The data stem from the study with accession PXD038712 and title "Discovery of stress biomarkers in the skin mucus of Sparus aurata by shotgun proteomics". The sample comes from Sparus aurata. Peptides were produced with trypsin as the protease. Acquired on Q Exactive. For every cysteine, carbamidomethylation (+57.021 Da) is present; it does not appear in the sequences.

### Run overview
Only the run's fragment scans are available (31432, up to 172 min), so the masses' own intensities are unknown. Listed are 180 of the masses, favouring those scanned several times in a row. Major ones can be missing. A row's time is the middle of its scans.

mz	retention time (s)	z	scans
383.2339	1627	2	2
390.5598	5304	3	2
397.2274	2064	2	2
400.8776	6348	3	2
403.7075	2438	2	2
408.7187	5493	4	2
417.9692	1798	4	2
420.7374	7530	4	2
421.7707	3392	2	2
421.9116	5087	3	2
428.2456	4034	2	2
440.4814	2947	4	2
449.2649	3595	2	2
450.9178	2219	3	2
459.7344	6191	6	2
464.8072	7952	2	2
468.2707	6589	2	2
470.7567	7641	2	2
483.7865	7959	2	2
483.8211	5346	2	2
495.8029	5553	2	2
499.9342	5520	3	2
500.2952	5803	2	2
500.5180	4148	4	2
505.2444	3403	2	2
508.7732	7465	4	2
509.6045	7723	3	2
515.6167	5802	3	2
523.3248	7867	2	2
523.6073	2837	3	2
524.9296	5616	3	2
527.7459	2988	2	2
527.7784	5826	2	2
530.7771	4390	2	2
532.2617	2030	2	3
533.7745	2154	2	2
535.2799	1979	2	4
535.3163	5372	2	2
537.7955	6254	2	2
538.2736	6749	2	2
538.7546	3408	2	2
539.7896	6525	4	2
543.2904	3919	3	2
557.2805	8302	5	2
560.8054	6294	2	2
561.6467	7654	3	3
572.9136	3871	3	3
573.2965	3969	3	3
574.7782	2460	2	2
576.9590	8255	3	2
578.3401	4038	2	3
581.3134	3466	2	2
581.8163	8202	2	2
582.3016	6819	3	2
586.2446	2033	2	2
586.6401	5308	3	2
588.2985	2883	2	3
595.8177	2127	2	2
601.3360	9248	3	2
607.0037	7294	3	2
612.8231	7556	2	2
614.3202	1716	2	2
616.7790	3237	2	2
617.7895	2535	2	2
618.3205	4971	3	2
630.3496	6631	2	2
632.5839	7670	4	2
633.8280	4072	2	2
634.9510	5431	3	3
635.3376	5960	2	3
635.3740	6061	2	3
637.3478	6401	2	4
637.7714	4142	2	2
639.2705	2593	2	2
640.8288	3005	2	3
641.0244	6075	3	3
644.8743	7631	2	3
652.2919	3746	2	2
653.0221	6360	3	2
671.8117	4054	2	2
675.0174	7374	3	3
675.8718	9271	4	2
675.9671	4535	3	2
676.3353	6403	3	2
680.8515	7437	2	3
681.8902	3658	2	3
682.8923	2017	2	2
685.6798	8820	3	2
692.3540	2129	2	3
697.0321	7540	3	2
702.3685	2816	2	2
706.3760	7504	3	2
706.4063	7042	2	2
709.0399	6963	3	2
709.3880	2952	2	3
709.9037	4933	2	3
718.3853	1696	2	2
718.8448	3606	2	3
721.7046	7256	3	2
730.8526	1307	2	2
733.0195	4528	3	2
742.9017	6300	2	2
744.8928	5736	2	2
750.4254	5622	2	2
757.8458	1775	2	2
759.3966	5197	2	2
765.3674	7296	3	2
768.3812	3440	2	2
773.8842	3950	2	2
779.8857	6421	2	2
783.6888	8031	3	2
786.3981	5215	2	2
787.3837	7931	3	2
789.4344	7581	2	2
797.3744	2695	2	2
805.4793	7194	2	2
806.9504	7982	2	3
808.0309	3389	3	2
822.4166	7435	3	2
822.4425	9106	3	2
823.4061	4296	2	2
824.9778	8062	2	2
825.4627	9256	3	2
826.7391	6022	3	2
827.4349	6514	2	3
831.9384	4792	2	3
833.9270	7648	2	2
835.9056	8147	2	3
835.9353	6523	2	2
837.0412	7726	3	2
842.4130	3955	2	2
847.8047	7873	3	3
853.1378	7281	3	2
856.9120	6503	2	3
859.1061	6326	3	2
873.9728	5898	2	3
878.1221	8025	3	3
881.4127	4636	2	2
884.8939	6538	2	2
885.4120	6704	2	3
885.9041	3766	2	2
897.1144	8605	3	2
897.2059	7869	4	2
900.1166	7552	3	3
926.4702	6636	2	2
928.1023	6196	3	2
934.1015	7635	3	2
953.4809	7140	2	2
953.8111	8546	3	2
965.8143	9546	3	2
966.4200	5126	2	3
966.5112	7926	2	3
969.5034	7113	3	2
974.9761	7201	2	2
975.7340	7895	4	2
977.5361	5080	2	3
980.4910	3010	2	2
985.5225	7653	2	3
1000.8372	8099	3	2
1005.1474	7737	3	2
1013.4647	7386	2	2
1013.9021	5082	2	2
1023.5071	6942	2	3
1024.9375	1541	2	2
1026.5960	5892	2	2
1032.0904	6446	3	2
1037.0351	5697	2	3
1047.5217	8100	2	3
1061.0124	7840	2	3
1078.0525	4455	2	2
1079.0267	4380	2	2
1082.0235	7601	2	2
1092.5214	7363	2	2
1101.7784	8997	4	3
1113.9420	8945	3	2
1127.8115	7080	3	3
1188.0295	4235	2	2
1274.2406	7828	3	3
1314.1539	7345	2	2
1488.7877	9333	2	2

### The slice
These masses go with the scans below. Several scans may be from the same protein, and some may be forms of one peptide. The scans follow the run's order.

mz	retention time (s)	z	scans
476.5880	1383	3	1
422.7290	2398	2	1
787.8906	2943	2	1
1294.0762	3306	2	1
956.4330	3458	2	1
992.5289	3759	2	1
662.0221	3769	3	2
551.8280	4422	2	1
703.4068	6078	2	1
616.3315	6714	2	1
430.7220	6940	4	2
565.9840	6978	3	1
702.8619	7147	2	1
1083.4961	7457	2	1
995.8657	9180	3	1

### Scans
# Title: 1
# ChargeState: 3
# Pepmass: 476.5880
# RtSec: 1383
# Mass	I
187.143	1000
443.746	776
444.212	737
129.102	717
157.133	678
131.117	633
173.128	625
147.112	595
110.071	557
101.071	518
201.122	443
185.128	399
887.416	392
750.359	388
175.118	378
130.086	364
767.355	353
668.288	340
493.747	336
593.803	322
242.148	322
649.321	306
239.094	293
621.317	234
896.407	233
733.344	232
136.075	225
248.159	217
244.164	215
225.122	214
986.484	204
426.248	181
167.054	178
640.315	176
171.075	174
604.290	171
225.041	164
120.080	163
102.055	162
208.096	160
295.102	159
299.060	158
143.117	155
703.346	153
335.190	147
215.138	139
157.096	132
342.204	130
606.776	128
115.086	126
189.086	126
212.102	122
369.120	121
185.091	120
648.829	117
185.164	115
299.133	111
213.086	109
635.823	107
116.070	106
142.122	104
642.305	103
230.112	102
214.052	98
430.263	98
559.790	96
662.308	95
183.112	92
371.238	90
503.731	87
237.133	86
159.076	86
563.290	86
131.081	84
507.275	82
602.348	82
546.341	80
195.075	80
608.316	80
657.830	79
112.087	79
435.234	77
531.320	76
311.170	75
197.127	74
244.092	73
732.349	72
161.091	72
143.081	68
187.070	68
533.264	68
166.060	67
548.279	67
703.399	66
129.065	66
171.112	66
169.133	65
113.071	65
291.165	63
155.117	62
Peaks accounted for:
mz,ion
101.07,immonium Q
102.06,immonium E
110.07,immonium H
116.07,y2-NH3++
129.10,y1-H2O+
130.09,y1-NH3+
147.11,y1+
225.12,b2-NH3+
242.15,b2+
248.16,y2+
335.19,y3+
444.21,y8++
493.75,y9++
507.28,y5+
593.80,y11++
604.29,y6-NH3+
621.32,y6+
648.83,y12-H2O++
649.32,y12-NH3++
657.83,y12++
732.35,y7-H2O+
750.36,y7+
887.42,y8+
986.48,y9+
Possible sequences:
#1 LQTVVHENATSTK, secure

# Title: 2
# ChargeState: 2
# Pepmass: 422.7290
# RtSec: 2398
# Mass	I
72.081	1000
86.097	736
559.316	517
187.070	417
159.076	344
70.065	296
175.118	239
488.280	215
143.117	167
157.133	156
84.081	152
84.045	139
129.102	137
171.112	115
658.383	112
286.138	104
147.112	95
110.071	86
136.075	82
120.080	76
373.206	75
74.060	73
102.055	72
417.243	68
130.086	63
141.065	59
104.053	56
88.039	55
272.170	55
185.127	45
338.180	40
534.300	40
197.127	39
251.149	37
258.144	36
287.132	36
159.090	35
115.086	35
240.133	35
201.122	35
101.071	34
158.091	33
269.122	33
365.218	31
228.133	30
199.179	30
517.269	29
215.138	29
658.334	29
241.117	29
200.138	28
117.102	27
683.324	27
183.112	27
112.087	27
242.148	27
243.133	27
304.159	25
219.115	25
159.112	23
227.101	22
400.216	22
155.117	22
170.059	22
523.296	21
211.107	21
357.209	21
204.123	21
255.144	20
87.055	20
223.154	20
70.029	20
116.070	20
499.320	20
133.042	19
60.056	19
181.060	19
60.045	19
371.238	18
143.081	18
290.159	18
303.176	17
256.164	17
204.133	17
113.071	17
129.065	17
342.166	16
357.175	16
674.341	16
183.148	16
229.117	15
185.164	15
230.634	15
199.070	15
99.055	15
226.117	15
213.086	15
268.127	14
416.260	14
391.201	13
Peaks accounted for:
mz,ion
72.08,immonium V
84.05,immonium E-H2O
86.10,immonium L/I
88.04,a1+
102.06,immonium E
112.09,immonium R-NH3
115.09,AA-CO internal
143.08,AA internal
143.12,AV-CO internal
157.13,AL-CO internal
158.09,y1-NH3+
159.08,a2+
171.11,AV internal
175.12,y1+
185.13,AL internal
187.07,b2+
215.14,LE-CO internal
242.15,AVA internal
243.13,LE internal
256.16,AAL internal
258.14,a3+
268.13,b3-H2O+
286.14,b3+
287.13,y2-NH3+
304.16,y2+
357.18,b4+
365.22,y7++
400.22,y3-NH3+
417.24,y3+
488.28,y4+
559.32,y5+
658.38,y6+
Possible sequences:
#1 DAVAALER, secure

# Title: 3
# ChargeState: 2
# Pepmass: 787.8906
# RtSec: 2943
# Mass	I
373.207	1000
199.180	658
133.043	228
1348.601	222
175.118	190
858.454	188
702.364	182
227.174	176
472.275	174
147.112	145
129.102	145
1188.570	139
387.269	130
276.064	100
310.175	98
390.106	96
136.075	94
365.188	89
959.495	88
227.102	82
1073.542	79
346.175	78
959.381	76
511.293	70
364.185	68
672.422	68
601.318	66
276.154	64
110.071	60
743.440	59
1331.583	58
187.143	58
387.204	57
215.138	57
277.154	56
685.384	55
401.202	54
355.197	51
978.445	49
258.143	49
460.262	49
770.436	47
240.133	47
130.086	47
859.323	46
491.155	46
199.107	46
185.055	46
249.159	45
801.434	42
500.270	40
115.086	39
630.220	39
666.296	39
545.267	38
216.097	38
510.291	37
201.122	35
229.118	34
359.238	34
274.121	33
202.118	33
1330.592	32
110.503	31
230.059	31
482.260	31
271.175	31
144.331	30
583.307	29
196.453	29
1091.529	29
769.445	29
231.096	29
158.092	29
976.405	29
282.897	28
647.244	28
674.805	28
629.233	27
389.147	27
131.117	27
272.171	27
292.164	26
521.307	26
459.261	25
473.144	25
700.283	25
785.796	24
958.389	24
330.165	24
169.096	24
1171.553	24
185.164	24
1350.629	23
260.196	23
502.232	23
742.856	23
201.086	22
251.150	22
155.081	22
Peaks accounted for:
mz,ion
129.10,y1-H2O+
130.09,y1-NH3+
133.04,immonium C(cam)
147.11,y1+
199.11,PE-CO internal
199.18,a2+
201.12,VT internal
216.10,NT internal
227.10,PE internal
227.17,b2+
229.12,EV internal
231.10,TE internal
258.14,y2-H2O+
274.12,IC internal
276.06,CD internal
276.15,y2+
330.17,VTE internal
355.20,y3-H2O+
373.21,y3+
387.20,b3+
389.15,ICD internal
390.11,CDN internal
472.28,y4+
491.16,CDNT internal
502.23,b4+
583.31,y5-H2O+
601.32,y5+
666.30,y12-NH3++
674.81,y12++
702.36,y6+
801.43,y7+
858.45,y8+
959.50,y9+
1073.54,y10+
1171.55,y11-NH3+
1188.57,y11+
1330.59,y12-H2O+
1331.58,y12-NH3+
1348.60,y12+
Possible sequences:
#1 IICDNTGVTEVPEK, secure

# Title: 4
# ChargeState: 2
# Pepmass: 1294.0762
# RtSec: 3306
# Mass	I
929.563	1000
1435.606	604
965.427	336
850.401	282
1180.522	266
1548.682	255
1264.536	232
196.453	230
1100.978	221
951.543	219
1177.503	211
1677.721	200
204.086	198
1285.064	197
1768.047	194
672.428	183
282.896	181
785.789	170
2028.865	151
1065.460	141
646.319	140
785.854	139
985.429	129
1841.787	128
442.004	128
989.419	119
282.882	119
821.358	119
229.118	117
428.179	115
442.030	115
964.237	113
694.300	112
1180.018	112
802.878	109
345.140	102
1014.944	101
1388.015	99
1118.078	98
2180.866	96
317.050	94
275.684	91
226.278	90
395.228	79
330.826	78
Peaks accounted for:
mz,ion
229.12,b2+
345.14,DSAA internal
694.30,y6+
850.40,y7+
965.43,y8+
1014.94,y18++
1065.46,y19++
1100.98,y20++
1177.50,y10+
1180.02,y22++
1180.52,y22++ isotope
1264.54,y11+
1285.06,parent-H2O++
1435.61,y13+
1548.68,y14+
1677.72,y15+
2028.87,y18+
Possible sequences:
#1 IDSAATSTYEIGNSPDDRGQACMK, secure

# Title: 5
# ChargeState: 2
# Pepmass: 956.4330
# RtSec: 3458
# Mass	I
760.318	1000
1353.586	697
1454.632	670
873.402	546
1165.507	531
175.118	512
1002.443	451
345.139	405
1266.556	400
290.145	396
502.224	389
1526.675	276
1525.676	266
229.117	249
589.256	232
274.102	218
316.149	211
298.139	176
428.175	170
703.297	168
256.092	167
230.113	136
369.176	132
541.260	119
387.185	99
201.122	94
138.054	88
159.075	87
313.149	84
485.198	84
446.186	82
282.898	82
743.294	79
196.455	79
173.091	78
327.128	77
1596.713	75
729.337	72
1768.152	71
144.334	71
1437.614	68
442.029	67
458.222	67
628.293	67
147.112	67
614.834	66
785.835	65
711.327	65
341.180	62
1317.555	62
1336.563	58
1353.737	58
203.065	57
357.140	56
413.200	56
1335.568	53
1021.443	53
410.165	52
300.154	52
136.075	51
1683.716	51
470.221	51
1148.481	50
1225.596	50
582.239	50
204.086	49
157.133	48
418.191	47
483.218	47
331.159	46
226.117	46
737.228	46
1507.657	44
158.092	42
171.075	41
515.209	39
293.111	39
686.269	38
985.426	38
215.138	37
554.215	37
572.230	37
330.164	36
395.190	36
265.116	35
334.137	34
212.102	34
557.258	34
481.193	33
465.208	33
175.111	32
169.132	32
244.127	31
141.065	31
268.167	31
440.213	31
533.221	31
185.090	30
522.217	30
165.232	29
Compared with scan 4, the neutral mass is about 675.29 Da lighter. The peaks in common include that scan's b2+. Moved by the same mass: that scan's y7+ to 175.12 (y1+ here), y8+ to 290.15 (y2+ here), y10+ to 502.22 (y4+ here), y11+ to 589.26 (y5+ here), y13+ to 760.32 (y7+ here).
Peaks accounted for:
mz,ion
136.08,immonium Y
141.07,SA-H2O internal
158.09,y1-NH3+
159.08,SA internal
173.09,AT internal
175.12,y1+
185.09,SP internal
201.12,a2+
203.07,DS internal
212.10,SAA-H2O internal
226.12,AAT-H2O internal
229.12,b2+
230.11,SAA internal
244.13,AAT internal
256.09,DSA-H2O internal
265.12,TY internal
274.10,DSA internal
290.15,y2+
293.11,YE internal
298.14,b3-H2O+
300.15,EIG internal
316.15,b3+
331.16,SAAT internal
345.14,DSAA internal
369.18,b4-H2O+
387.19,b4+
440.21,b5-H2O+
458.22,b5+
481.19,STYE internal
485.20,y4-NH3+
502.22,y4+
541.26,b6-H2O+
572.23,y5-NH3+
589.26,y5+
628.29,b7-H2O+
686.27,y6-NH3+
703.30,y6+
729.34,b8-H2O+
743.29,y7-NH3+
760.32,y7+
873.40,y8+
985.43,y9-NH3+
1002.44,y9+
1021.44,b10-H2O+
1148.48,y10-NH3+
1165.51,y10+
1266.56,y11+
1335.57,y12-H2O+
1336.56,y12-NH3+
1353.59,y12+
1437.61,y13-NH3+
1454.63,y13+
1507.66,y14-H2O+
1525.68,y14+
1526.68,y14+ isotope
1596.71,y15+
Possible sequences:
#1 IDSAATSTYEIGNSPDDR, secure

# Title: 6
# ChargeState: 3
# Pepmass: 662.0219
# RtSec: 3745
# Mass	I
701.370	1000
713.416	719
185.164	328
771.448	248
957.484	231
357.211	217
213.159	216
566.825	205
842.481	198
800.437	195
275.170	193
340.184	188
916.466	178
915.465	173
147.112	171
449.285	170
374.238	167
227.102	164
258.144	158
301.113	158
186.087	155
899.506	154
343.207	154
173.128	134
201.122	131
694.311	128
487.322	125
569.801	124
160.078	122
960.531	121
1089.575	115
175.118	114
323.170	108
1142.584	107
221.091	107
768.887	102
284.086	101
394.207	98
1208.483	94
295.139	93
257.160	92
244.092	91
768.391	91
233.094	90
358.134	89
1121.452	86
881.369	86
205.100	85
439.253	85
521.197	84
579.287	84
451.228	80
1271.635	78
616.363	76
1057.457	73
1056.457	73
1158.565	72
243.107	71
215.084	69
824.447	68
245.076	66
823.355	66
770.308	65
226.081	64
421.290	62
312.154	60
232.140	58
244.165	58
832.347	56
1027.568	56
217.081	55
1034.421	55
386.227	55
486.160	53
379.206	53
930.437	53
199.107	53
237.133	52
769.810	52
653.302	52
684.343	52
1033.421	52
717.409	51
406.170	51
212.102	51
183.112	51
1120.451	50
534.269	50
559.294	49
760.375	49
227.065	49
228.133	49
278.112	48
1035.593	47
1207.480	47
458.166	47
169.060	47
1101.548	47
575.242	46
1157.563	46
Peaks accounted for:
mz,ion
147.11,y1+
185.16,a2+
213.16,b2+
244.17,y4++
257.16,y2-H2O+
258.14,y2-NH3+
275.17,y2+
301.11,GQD internal
323.17,PPQ internal
340.18,PEL internal
357.21,y6++
374.24,y3+
386.23,b7++
394.21,PPQA internal
421.29,a4+
439.25,PELV internal
449.29,b4+
451.23,PPQAG internal
487.32,y4+
534.27,y9-H2O++
579.29,PPQAGQ internal
616.36,y5+
713.42,y6+
768.39,y14++
768.89,y14++ isotope
771.45,b7+
824.45,y7-H2O+
842.48,b8+
899.51,b9+
957.48,y8+
1027.57,b10+
1142.58,b11+
1271.64,b12+
Possible sequences:
#1 VLVHPPQAGQDEPELVQK, secure
Looks chimeric with: YGGQDVPNFPAR (2+, m/z 660.82): y1+ 175.12, b2+ 221.09, b3+ 278.11, y3+ 343.21, b4+ 406.17, b5+ 521.20, y6+ 701.37, y7+ 800.44, y8+ 915.47, y11+ 1157.56

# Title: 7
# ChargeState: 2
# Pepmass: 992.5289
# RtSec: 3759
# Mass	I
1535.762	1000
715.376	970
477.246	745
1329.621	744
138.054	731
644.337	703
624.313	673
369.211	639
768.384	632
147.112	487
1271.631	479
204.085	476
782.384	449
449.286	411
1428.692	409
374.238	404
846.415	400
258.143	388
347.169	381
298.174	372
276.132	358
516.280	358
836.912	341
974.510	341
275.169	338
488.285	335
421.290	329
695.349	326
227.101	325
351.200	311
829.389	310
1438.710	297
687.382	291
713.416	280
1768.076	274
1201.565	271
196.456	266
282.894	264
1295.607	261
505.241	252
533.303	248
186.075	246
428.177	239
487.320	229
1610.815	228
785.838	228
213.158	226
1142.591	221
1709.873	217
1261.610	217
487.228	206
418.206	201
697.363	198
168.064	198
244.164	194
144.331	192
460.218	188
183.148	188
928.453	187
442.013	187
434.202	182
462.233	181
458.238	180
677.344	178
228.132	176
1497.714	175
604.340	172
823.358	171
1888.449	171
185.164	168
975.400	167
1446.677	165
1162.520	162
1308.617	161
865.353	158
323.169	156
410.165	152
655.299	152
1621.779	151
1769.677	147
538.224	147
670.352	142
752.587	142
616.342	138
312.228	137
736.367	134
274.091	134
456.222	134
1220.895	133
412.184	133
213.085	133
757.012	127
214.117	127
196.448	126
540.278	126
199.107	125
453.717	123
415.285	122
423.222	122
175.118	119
Same neutral mass as scan 6, in a different charge state and at about the same time. Recurring here: that scan's b11+, b12+, y1+, y2+, y3+, y4+, y6+ and y14++.
Peaks accounted for:
mz,ion
147.11,y1+
185.16,a2+
213.16,b2+
258.14,y2-NH3+
275.17,y2+
312.23,b3+
323.17,PPQ internal
374.24,y3+
421.29,a4+
449.29,b4+
487.32,y4+
713.42,y6+
768.38,y14++
836.91,y15++
1142.59,b11+
1271.63,b12+
1438.71,y13+
1497.71,b14+
1535.76,y14+
1610.82,b15+
1709.87,b16+
Possible sequences:
#1 VLVHPPQAGQDEPELVQK, secure

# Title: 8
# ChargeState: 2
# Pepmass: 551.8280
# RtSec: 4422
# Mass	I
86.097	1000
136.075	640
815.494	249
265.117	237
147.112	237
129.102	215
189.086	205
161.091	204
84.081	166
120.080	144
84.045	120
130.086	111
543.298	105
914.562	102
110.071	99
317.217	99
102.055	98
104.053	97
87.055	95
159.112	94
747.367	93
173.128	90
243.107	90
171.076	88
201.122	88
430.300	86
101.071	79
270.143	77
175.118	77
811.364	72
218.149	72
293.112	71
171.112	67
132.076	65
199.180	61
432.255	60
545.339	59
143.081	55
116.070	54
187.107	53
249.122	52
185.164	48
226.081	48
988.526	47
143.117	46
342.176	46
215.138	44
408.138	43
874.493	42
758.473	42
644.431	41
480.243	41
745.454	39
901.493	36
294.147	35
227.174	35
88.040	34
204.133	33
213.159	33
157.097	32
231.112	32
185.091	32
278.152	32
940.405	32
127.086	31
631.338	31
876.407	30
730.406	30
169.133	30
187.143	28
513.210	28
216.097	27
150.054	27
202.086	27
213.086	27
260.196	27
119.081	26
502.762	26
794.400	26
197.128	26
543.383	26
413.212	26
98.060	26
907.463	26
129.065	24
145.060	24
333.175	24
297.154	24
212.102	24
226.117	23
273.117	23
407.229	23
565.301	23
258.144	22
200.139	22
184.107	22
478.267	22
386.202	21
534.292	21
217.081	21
Peaks accounted for:
mz,ion
84.08,immonium K-NH3
86.10,immonium L/I
87.06,immonium N
129.10,y1-H2O+
130.09,y1-NH3+
147.11,y1+
161.09,a2+
171.08,b2-H2O+
189.09,b2+
260.20,y2+
270.14,b3-H2O+
273.12,GNT internal
317.22,y3+
386.20,GNTI internal
430.30,y4+
543.38,y5+
644.43,y6+
758.47,y7+
815.49,y8+
914.56,y9+
Possible sequences:
#1 TSVGNTILGIK, secure
Looks chimeric with: YEDMASLM(ox)K (2+, m/z 552.24): b2+ 293.11, y2+ 294.15, y3+ 407.23, b3+ 408.14, y5+ 565.30, y7+ 811.36, y8+ 940.41

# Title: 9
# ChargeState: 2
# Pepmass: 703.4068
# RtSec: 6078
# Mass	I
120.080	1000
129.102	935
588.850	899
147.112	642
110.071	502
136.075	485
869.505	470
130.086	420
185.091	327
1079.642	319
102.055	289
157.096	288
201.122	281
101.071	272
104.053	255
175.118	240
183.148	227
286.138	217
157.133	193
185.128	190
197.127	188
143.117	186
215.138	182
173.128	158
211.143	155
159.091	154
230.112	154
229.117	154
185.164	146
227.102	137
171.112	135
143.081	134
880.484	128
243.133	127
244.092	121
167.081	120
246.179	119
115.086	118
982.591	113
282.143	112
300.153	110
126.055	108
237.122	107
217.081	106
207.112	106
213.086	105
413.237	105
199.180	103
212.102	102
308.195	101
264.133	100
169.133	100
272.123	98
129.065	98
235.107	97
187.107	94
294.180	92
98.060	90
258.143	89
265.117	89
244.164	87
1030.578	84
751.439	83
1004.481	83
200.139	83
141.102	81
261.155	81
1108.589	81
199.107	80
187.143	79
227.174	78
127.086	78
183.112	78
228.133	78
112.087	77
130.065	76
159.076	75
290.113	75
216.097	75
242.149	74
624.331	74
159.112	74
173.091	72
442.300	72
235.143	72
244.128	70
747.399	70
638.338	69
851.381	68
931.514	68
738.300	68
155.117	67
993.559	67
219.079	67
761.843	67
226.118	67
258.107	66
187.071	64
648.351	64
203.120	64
Peaks accounted for:
mz,ion
115.09,a2+
129.10,y1-H2O+
130.09,y1-NH3+
143.08,b2+
147.11,y1+
212.10,b3-H2O+
230.11,b3+
246.18,y2+
264.13,SPP-H2O internal
282.14,SPP internal
308.20,PPL internal
588.85,y11++
624.33,PDNILA internal
869.51,y8+
982.59,y9+
1079.64,y10+
Possible sequences:
#1 AASPPLPDNILAVK, secure

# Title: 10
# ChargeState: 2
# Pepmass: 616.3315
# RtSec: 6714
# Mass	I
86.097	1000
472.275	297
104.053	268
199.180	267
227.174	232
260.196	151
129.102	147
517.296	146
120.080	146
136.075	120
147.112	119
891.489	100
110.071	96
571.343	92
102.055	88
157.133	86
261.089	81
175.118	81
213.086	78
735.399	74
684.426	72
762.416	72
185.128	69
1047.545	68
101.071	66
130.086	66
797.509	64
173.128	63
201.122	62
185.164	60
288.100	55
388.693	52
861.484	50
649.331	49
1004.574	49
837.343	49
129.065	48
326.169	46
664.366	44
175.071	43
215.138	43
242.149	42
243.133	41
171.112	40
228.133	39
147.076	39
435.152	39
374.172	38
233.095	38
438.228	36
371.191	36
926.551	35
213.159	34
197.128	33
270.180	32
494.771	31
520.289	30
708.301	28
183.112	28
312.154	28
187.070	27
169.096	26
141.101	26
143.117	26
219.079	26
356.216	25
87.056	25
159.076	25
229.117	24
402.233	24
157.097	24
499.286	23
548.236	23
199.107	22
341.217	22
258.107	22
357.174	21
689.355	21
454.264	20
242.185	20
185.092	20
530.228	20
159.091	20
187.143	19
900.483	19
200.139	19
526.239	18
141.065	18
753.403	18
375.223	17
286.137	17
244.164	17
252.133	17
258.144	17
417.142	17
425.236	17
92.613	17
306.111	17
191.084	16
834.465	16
Peaks accounted for:
mz,ion
86.10,immonium L/I
102.06,immonium E
104.05,immonium M
129.10,y1-H2O+
130.09,y1-NH3+
147.08,a2+
147.11,y1+
175.07,b2+
242.19,y2-H2O+
260.20,y2+
288.10,b3-H2O+
306.11,b3+
312.15,VPD internal
326.17,PDL internal
356.22,ELL internal
374.17,MEL internal
375.22,y3+
417.14,b4-H2O+
425.24,LVPD internal
435.15,b4+
454.26,y4-H2O+
472.28,y4+
520.29,y9-H2O++
530.23,b5-H2O+
548.24,b5+
571.34,y5+
684.43,y6+
797.51,y7+
926.55,y8+
Possible sequences:
#1 SSMELLVPDLK, secure
Looks chimeric with: ILIGVAFPTATK (2+, m/z 615.88): b2+ 227.17, y5+ 517.30, y6+ 664.37, y7+ 735.40, y8+ 834.47, y9+ 891.49, y10+ 1004.57

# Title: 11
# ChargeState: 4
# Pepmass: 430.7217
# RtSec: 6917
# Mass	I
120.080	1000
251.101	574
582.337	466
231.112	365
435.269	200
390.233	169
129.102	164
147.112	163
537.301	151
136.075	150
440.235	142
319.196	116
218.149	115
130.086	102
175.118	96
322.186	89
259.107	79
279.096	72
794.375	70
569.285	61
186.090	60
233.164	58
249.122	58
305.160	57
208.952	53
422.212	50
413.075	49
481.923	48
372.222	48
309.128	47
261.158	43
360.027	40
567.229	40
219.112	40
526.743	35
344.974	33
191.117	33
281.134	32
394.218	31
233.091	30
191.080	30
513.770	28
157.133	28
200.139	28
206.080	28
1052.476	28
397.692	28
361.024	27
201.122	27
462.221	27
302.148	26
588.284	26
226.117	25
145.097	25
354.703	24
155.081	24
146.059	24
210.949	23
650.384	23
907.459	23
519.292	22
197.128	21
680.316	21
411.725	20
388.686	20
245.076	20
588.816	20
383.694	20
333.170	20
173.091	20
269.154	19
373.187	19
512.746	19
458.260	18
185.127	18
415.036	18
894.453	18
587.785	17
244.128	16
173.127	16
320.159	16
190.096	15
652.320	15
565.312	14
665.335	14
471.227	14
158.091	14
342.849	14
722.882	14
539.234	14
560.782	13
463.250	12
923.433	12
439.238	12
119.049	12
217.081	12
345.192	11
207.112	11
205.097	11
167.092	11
Peaks accounted for:
mz,ion
120.08,immonium F
129.10,y1-H2O+
130.09,y1-NH3+
147.11,y1+
200.14,y2-H2O+
201.12,y2-NH3+
218.15,y2+
226.12,ATA-H2O internal
244.13,ATA internal
249.12,a2+
259.11,b2-H2O+
269.15,y5++
302.15,FAT-H2O internal
309.13,GGGH internal
319.20,y3+
320.16,FAT internal
372.22,y4-H2O+
390.23,y4+
462.22,b9-H2O++
471.23,b9++
481.92,y14+++
519.29,y5-H2O+
526.74,b10-H2O++
537.30,y5+
567.23,b6-H2O+
650.38,y6+
680.32,b7-H2O+
894.45,y8+
923.43,b9-H2O+
1052.48,b10-H2O+
Possible sequences:
#1 EFGGGHIKDEIFATAK, secure

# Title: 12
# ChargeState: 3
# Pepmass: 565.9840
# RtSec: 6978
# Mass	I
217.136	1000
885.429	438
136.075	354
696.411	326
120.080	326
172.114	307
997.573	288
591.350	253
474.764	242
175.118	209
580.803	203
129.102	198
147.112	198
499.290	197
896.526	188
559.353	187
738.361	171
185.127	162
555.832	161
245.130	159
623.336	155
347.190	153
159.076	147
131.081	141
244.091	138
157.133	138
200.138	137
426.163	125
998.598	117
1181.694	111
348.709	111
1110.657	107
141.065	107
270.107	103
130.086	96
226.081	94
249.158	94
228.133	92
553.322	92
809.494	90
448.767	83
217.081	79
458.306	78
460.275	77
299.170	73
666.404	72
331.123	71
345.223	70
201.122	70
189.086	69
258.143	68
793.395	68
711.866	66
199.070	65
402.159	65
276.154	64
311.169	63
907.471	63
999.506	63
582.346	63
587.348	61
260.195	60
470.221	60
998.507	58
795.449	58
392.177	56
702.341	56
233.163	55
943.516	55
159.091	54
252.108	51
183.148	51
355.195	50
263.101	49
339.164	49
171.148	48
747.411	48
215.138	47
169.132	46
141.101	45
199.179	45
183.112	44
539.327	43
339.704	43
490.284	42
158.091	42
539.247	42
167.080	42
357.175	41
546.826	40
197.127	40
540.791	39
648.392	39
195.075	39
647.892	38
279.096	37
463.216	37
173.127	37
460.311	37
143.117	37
Peaks accounted for:
mz,ion
131.08,a2+
141.07,b2-H2O+
158.09,y1-NH3+
159.08,b2+
175.12,y1+
270.11,b3-H2O+
299.17,NIA internal
331.12,SEN internal
339.16,ENI-H2O internal
339.70,y6-H2O++
345.22,y3+
348.71,y6++
357.18,ENI internal
402.16,b4+
448.77,y8++
458.31,y4+
490.28,y9-H2O++
499.29,y9++
546.83,y10-H2O++
555.83,y10++
559.35,y5+
582.35,y11-H2O++
591.35,y11++
647.89,y12++
648.39,y12++ isotope
696.41,y6+
809.49,y7+
896.53,y8+
997.57,y9+
1110.66,y10+
1181.69,y11+
Possible sequences:
#1 ASENIALTSLHTLGLR, secure
Looks chimeric with: MLFDYLAEK (2+, m/z 565.28): y1+ 147.11, b2+ 245.13, y2+ 276.15, y3+ 347.19, y4+ 460.28, y5+ 623.34, y6+ 738.36, y7+ 885.43, y8+ 998.51

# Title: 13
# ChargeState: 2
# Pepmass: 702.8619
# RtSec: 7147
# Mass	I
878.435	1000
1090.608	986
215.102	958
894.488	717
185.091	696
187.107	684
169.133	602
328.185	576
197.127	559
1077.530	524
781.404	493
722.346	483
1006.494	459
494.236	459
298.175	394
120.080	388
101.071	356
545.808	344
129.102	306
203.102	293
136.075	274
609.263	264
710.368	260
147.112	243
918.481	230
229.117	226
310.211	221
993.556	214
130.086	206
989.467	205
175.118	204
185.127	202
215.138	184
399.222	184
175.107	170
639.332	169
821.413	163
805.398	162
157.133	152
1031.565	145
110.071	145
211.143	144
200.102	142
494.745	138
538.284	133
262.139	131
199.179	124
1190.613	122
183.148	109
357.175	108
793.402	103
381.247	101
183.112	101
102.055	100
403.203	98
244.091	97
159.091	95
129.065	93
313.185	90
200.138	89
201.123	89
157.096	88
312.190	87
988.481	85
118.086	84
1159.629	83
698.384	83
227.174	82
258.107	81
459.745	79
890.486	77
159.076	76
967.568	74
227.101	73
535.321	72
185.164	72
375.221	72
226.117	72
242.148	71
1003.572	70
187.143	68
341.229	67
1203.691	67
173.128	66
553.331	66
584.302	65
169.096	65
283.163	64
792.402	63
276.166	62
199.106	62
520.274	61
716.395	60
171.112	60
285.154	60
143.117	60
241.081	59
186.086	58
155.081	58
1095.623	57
Peaks accounted for:
mz,ion
101.07,immonium Q
175.12,y1+
187.11,a2+
215.10,b2+
276.17,y2+
285.15,QGV internal
313.19,LAQ internal
328.19,b3+
399.22,b4+
494.24,y4+
494.75,y9-H2O++
584.30,b6+
609.26,y5+
722.35,y6+
821.41,y7+
878.44,y8+
988.48,y9-H2O+
989.47,y9-NH3+
1006.49,y9+
1077.53,y10+
1190.61,y11+
Possible sequences:
#1 DVLAQGVLDSMTR, secure
Looks chimeric with: TTLPVIAATYLDK (2+, m/z 703.40): y1+ 147.11, b2+ 203.10, y2+ 262.14, y3+ 375.22, y4+ 538.28, y5+ 639.33, y6+ 710.37, y7+ 781.40, y8+ 894.49, y9+ 993.56, b10+ 1031.57, y10+ 1090.61, y11+ 1203.69

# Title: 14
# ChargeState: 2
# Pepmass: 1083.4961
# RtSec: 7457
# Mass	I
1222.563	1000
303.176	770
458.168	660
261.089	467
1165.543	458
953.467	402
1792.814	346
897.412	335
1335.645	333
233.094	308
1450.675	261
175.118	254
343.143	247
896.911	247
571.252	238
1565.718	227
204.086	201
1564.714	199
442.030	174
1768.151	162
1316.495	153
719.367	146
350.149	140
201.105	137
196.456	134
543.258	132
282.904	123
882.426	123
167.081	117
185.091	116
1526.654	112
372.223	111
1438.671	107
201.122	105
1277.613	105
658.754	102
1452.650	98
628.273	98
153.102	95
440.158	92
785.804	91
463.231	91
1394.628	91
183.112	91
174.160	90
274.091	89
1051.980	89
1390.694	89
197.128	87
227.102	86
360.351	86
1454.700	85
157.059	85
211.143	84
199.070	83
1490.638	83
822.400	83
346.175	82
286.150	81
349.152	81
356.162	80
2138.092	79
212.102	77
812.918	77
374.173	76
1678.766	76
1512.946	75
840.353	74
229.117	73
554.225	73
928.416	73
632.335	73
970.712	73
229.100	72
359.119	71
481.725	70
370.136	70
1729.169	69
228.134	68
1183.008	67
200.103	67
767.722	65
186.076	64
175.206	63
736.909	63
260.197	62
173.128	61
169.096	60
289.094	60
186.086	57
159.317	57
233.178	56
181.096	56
Peaks accounted for:
mz,ion
175.12,y1+
201.11,PM-CO internal
201.12,DL-CO internal
211.14,IP internal
229.10,PM internal
229.12,DL internal
233.09,a2+
261.09,b2+
286.15,y2-NH3+
303.18,y2+
343.14,PMN internal
346.18,a3+
356.16,b3-H2O+
374.17,b3+
458.17,PMND internal
571.25,PMNDL internal
628.27,PMNDLG internal
632.34,y5+
719.37,y6+
882.43,y7+
896.91,y16++
897.41,y16++ isotope
953.47,y8+
1165.54,y10+
1222.56,y11+
1335.65,y12+
1450.68,y13+
1564.71,y14+
1565.72,y14+ isotope
1792.81,y16+
Possible sequences:
#1 EMIPMNDLGPDAYSTLDQR, secure

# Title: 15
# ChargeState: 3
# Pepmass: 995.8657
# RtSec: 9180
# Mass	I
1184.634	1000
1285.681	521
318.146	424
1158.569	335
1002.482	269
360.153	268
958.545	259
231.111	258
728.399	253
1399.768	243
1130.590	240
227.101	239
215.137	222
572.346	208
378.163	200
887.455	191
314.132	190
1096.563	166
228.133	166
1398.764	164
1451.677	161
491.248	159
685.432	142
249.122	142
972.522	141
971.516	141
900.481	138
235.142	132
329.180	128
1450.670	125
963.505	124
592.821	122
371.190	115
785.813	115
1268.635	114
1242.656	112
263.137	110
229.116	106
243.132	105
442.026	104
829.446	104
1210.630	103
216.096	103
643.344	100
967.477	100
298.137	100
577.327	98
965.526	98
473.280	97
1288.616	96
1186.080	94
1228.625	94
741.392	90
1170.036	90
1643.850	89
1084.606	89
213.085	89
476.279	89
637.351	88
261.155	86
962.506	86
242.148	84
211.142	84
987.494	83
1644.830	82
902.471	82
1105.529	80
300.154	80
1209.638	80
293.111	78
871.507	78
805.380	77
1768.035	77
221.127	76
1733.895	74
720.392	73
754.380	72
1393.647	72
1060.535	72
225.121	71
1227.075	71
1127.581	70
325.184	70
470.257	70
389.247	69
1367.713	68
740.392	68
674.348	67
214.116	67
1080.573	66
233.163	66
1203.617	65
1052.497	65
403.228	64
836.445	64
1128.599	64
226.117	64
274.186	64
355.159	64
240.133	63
Peaks accounted for: nothing assigned
Possible sequences: no confident match

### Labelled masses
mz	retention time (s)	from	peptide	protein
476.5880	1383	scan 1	LQTVVHENATSTK	AIG1-type G domain-containing protein (A0A671U0M7)
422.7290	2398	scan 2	DAVAALER	TWF1
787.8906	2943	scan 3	IICDNTGVTEVPEK	Eosinophil peroxidase-like (A0A671V1D3)
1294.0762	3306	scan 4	IDSAATSTYEIGNSPDDRGQACMK	ACP1
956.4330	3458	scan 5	IDSAATSTYEIGNSPDDR	ACP1
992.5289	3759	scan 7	VLVHPPQAGQDEPELVQK	CLPP
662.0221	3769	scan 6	VLVHPPQAGQDEPELVQK	CLPP
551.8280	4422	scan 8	TSVGNTILGIK	AIG1-type G domain-containing protein (A0A671U0M7)
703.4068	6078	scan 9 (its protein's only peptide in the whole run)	AASPPLPDNILAVK	Zinc-binding protein A33-like (A0A671XVR5) (rests on one peptide)
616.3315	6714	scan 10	SSMELLVPDLK	AIG1-type G domain-containing protein (A0A671U0M7)
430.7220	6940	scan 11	EFGGGHIKDEIFATAK	TWF1
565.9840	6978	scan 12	ASENIALTSLHTLGLR	Eosinophil peroxidase-like (A0A671V1D3)
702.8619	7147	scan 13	DVLAQGVLDSMTR	a variant or close relative of Serpin B6 (A0A671Z396)
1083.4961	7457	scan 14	EMIPMNDLGPDAYSTLDQR	CTNND1
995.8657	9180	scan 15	unlabelled	-

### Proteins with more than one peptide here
- Scans 1, 8 and 10: 3 peptides of AIG1-type G domain-containing protein (A0A671U0M7). These scans cover residues 267-277, 685-697 and 751-761 of its 835 residues.
- Scans 2 and 11: 2 peptides of Twinfilin-1 (TWF1, A0A671YCK4). These scans cover residues 112-127 and 186-193 of its 350 residues.
- Scans 3 and 12: 2 peptides of Eosinophil peroxidase-like (LOC115581872, A0A671V1D3). These scans cover residues 429-444 and 726-739 of its 905 residues.
- Scans 4 and 5: 2 peptides of Low molecular weight phosphotyrosine protein phosphatase (ACP1, A0A671XJT3). These scans cover residues 42-65 of its 196 residues.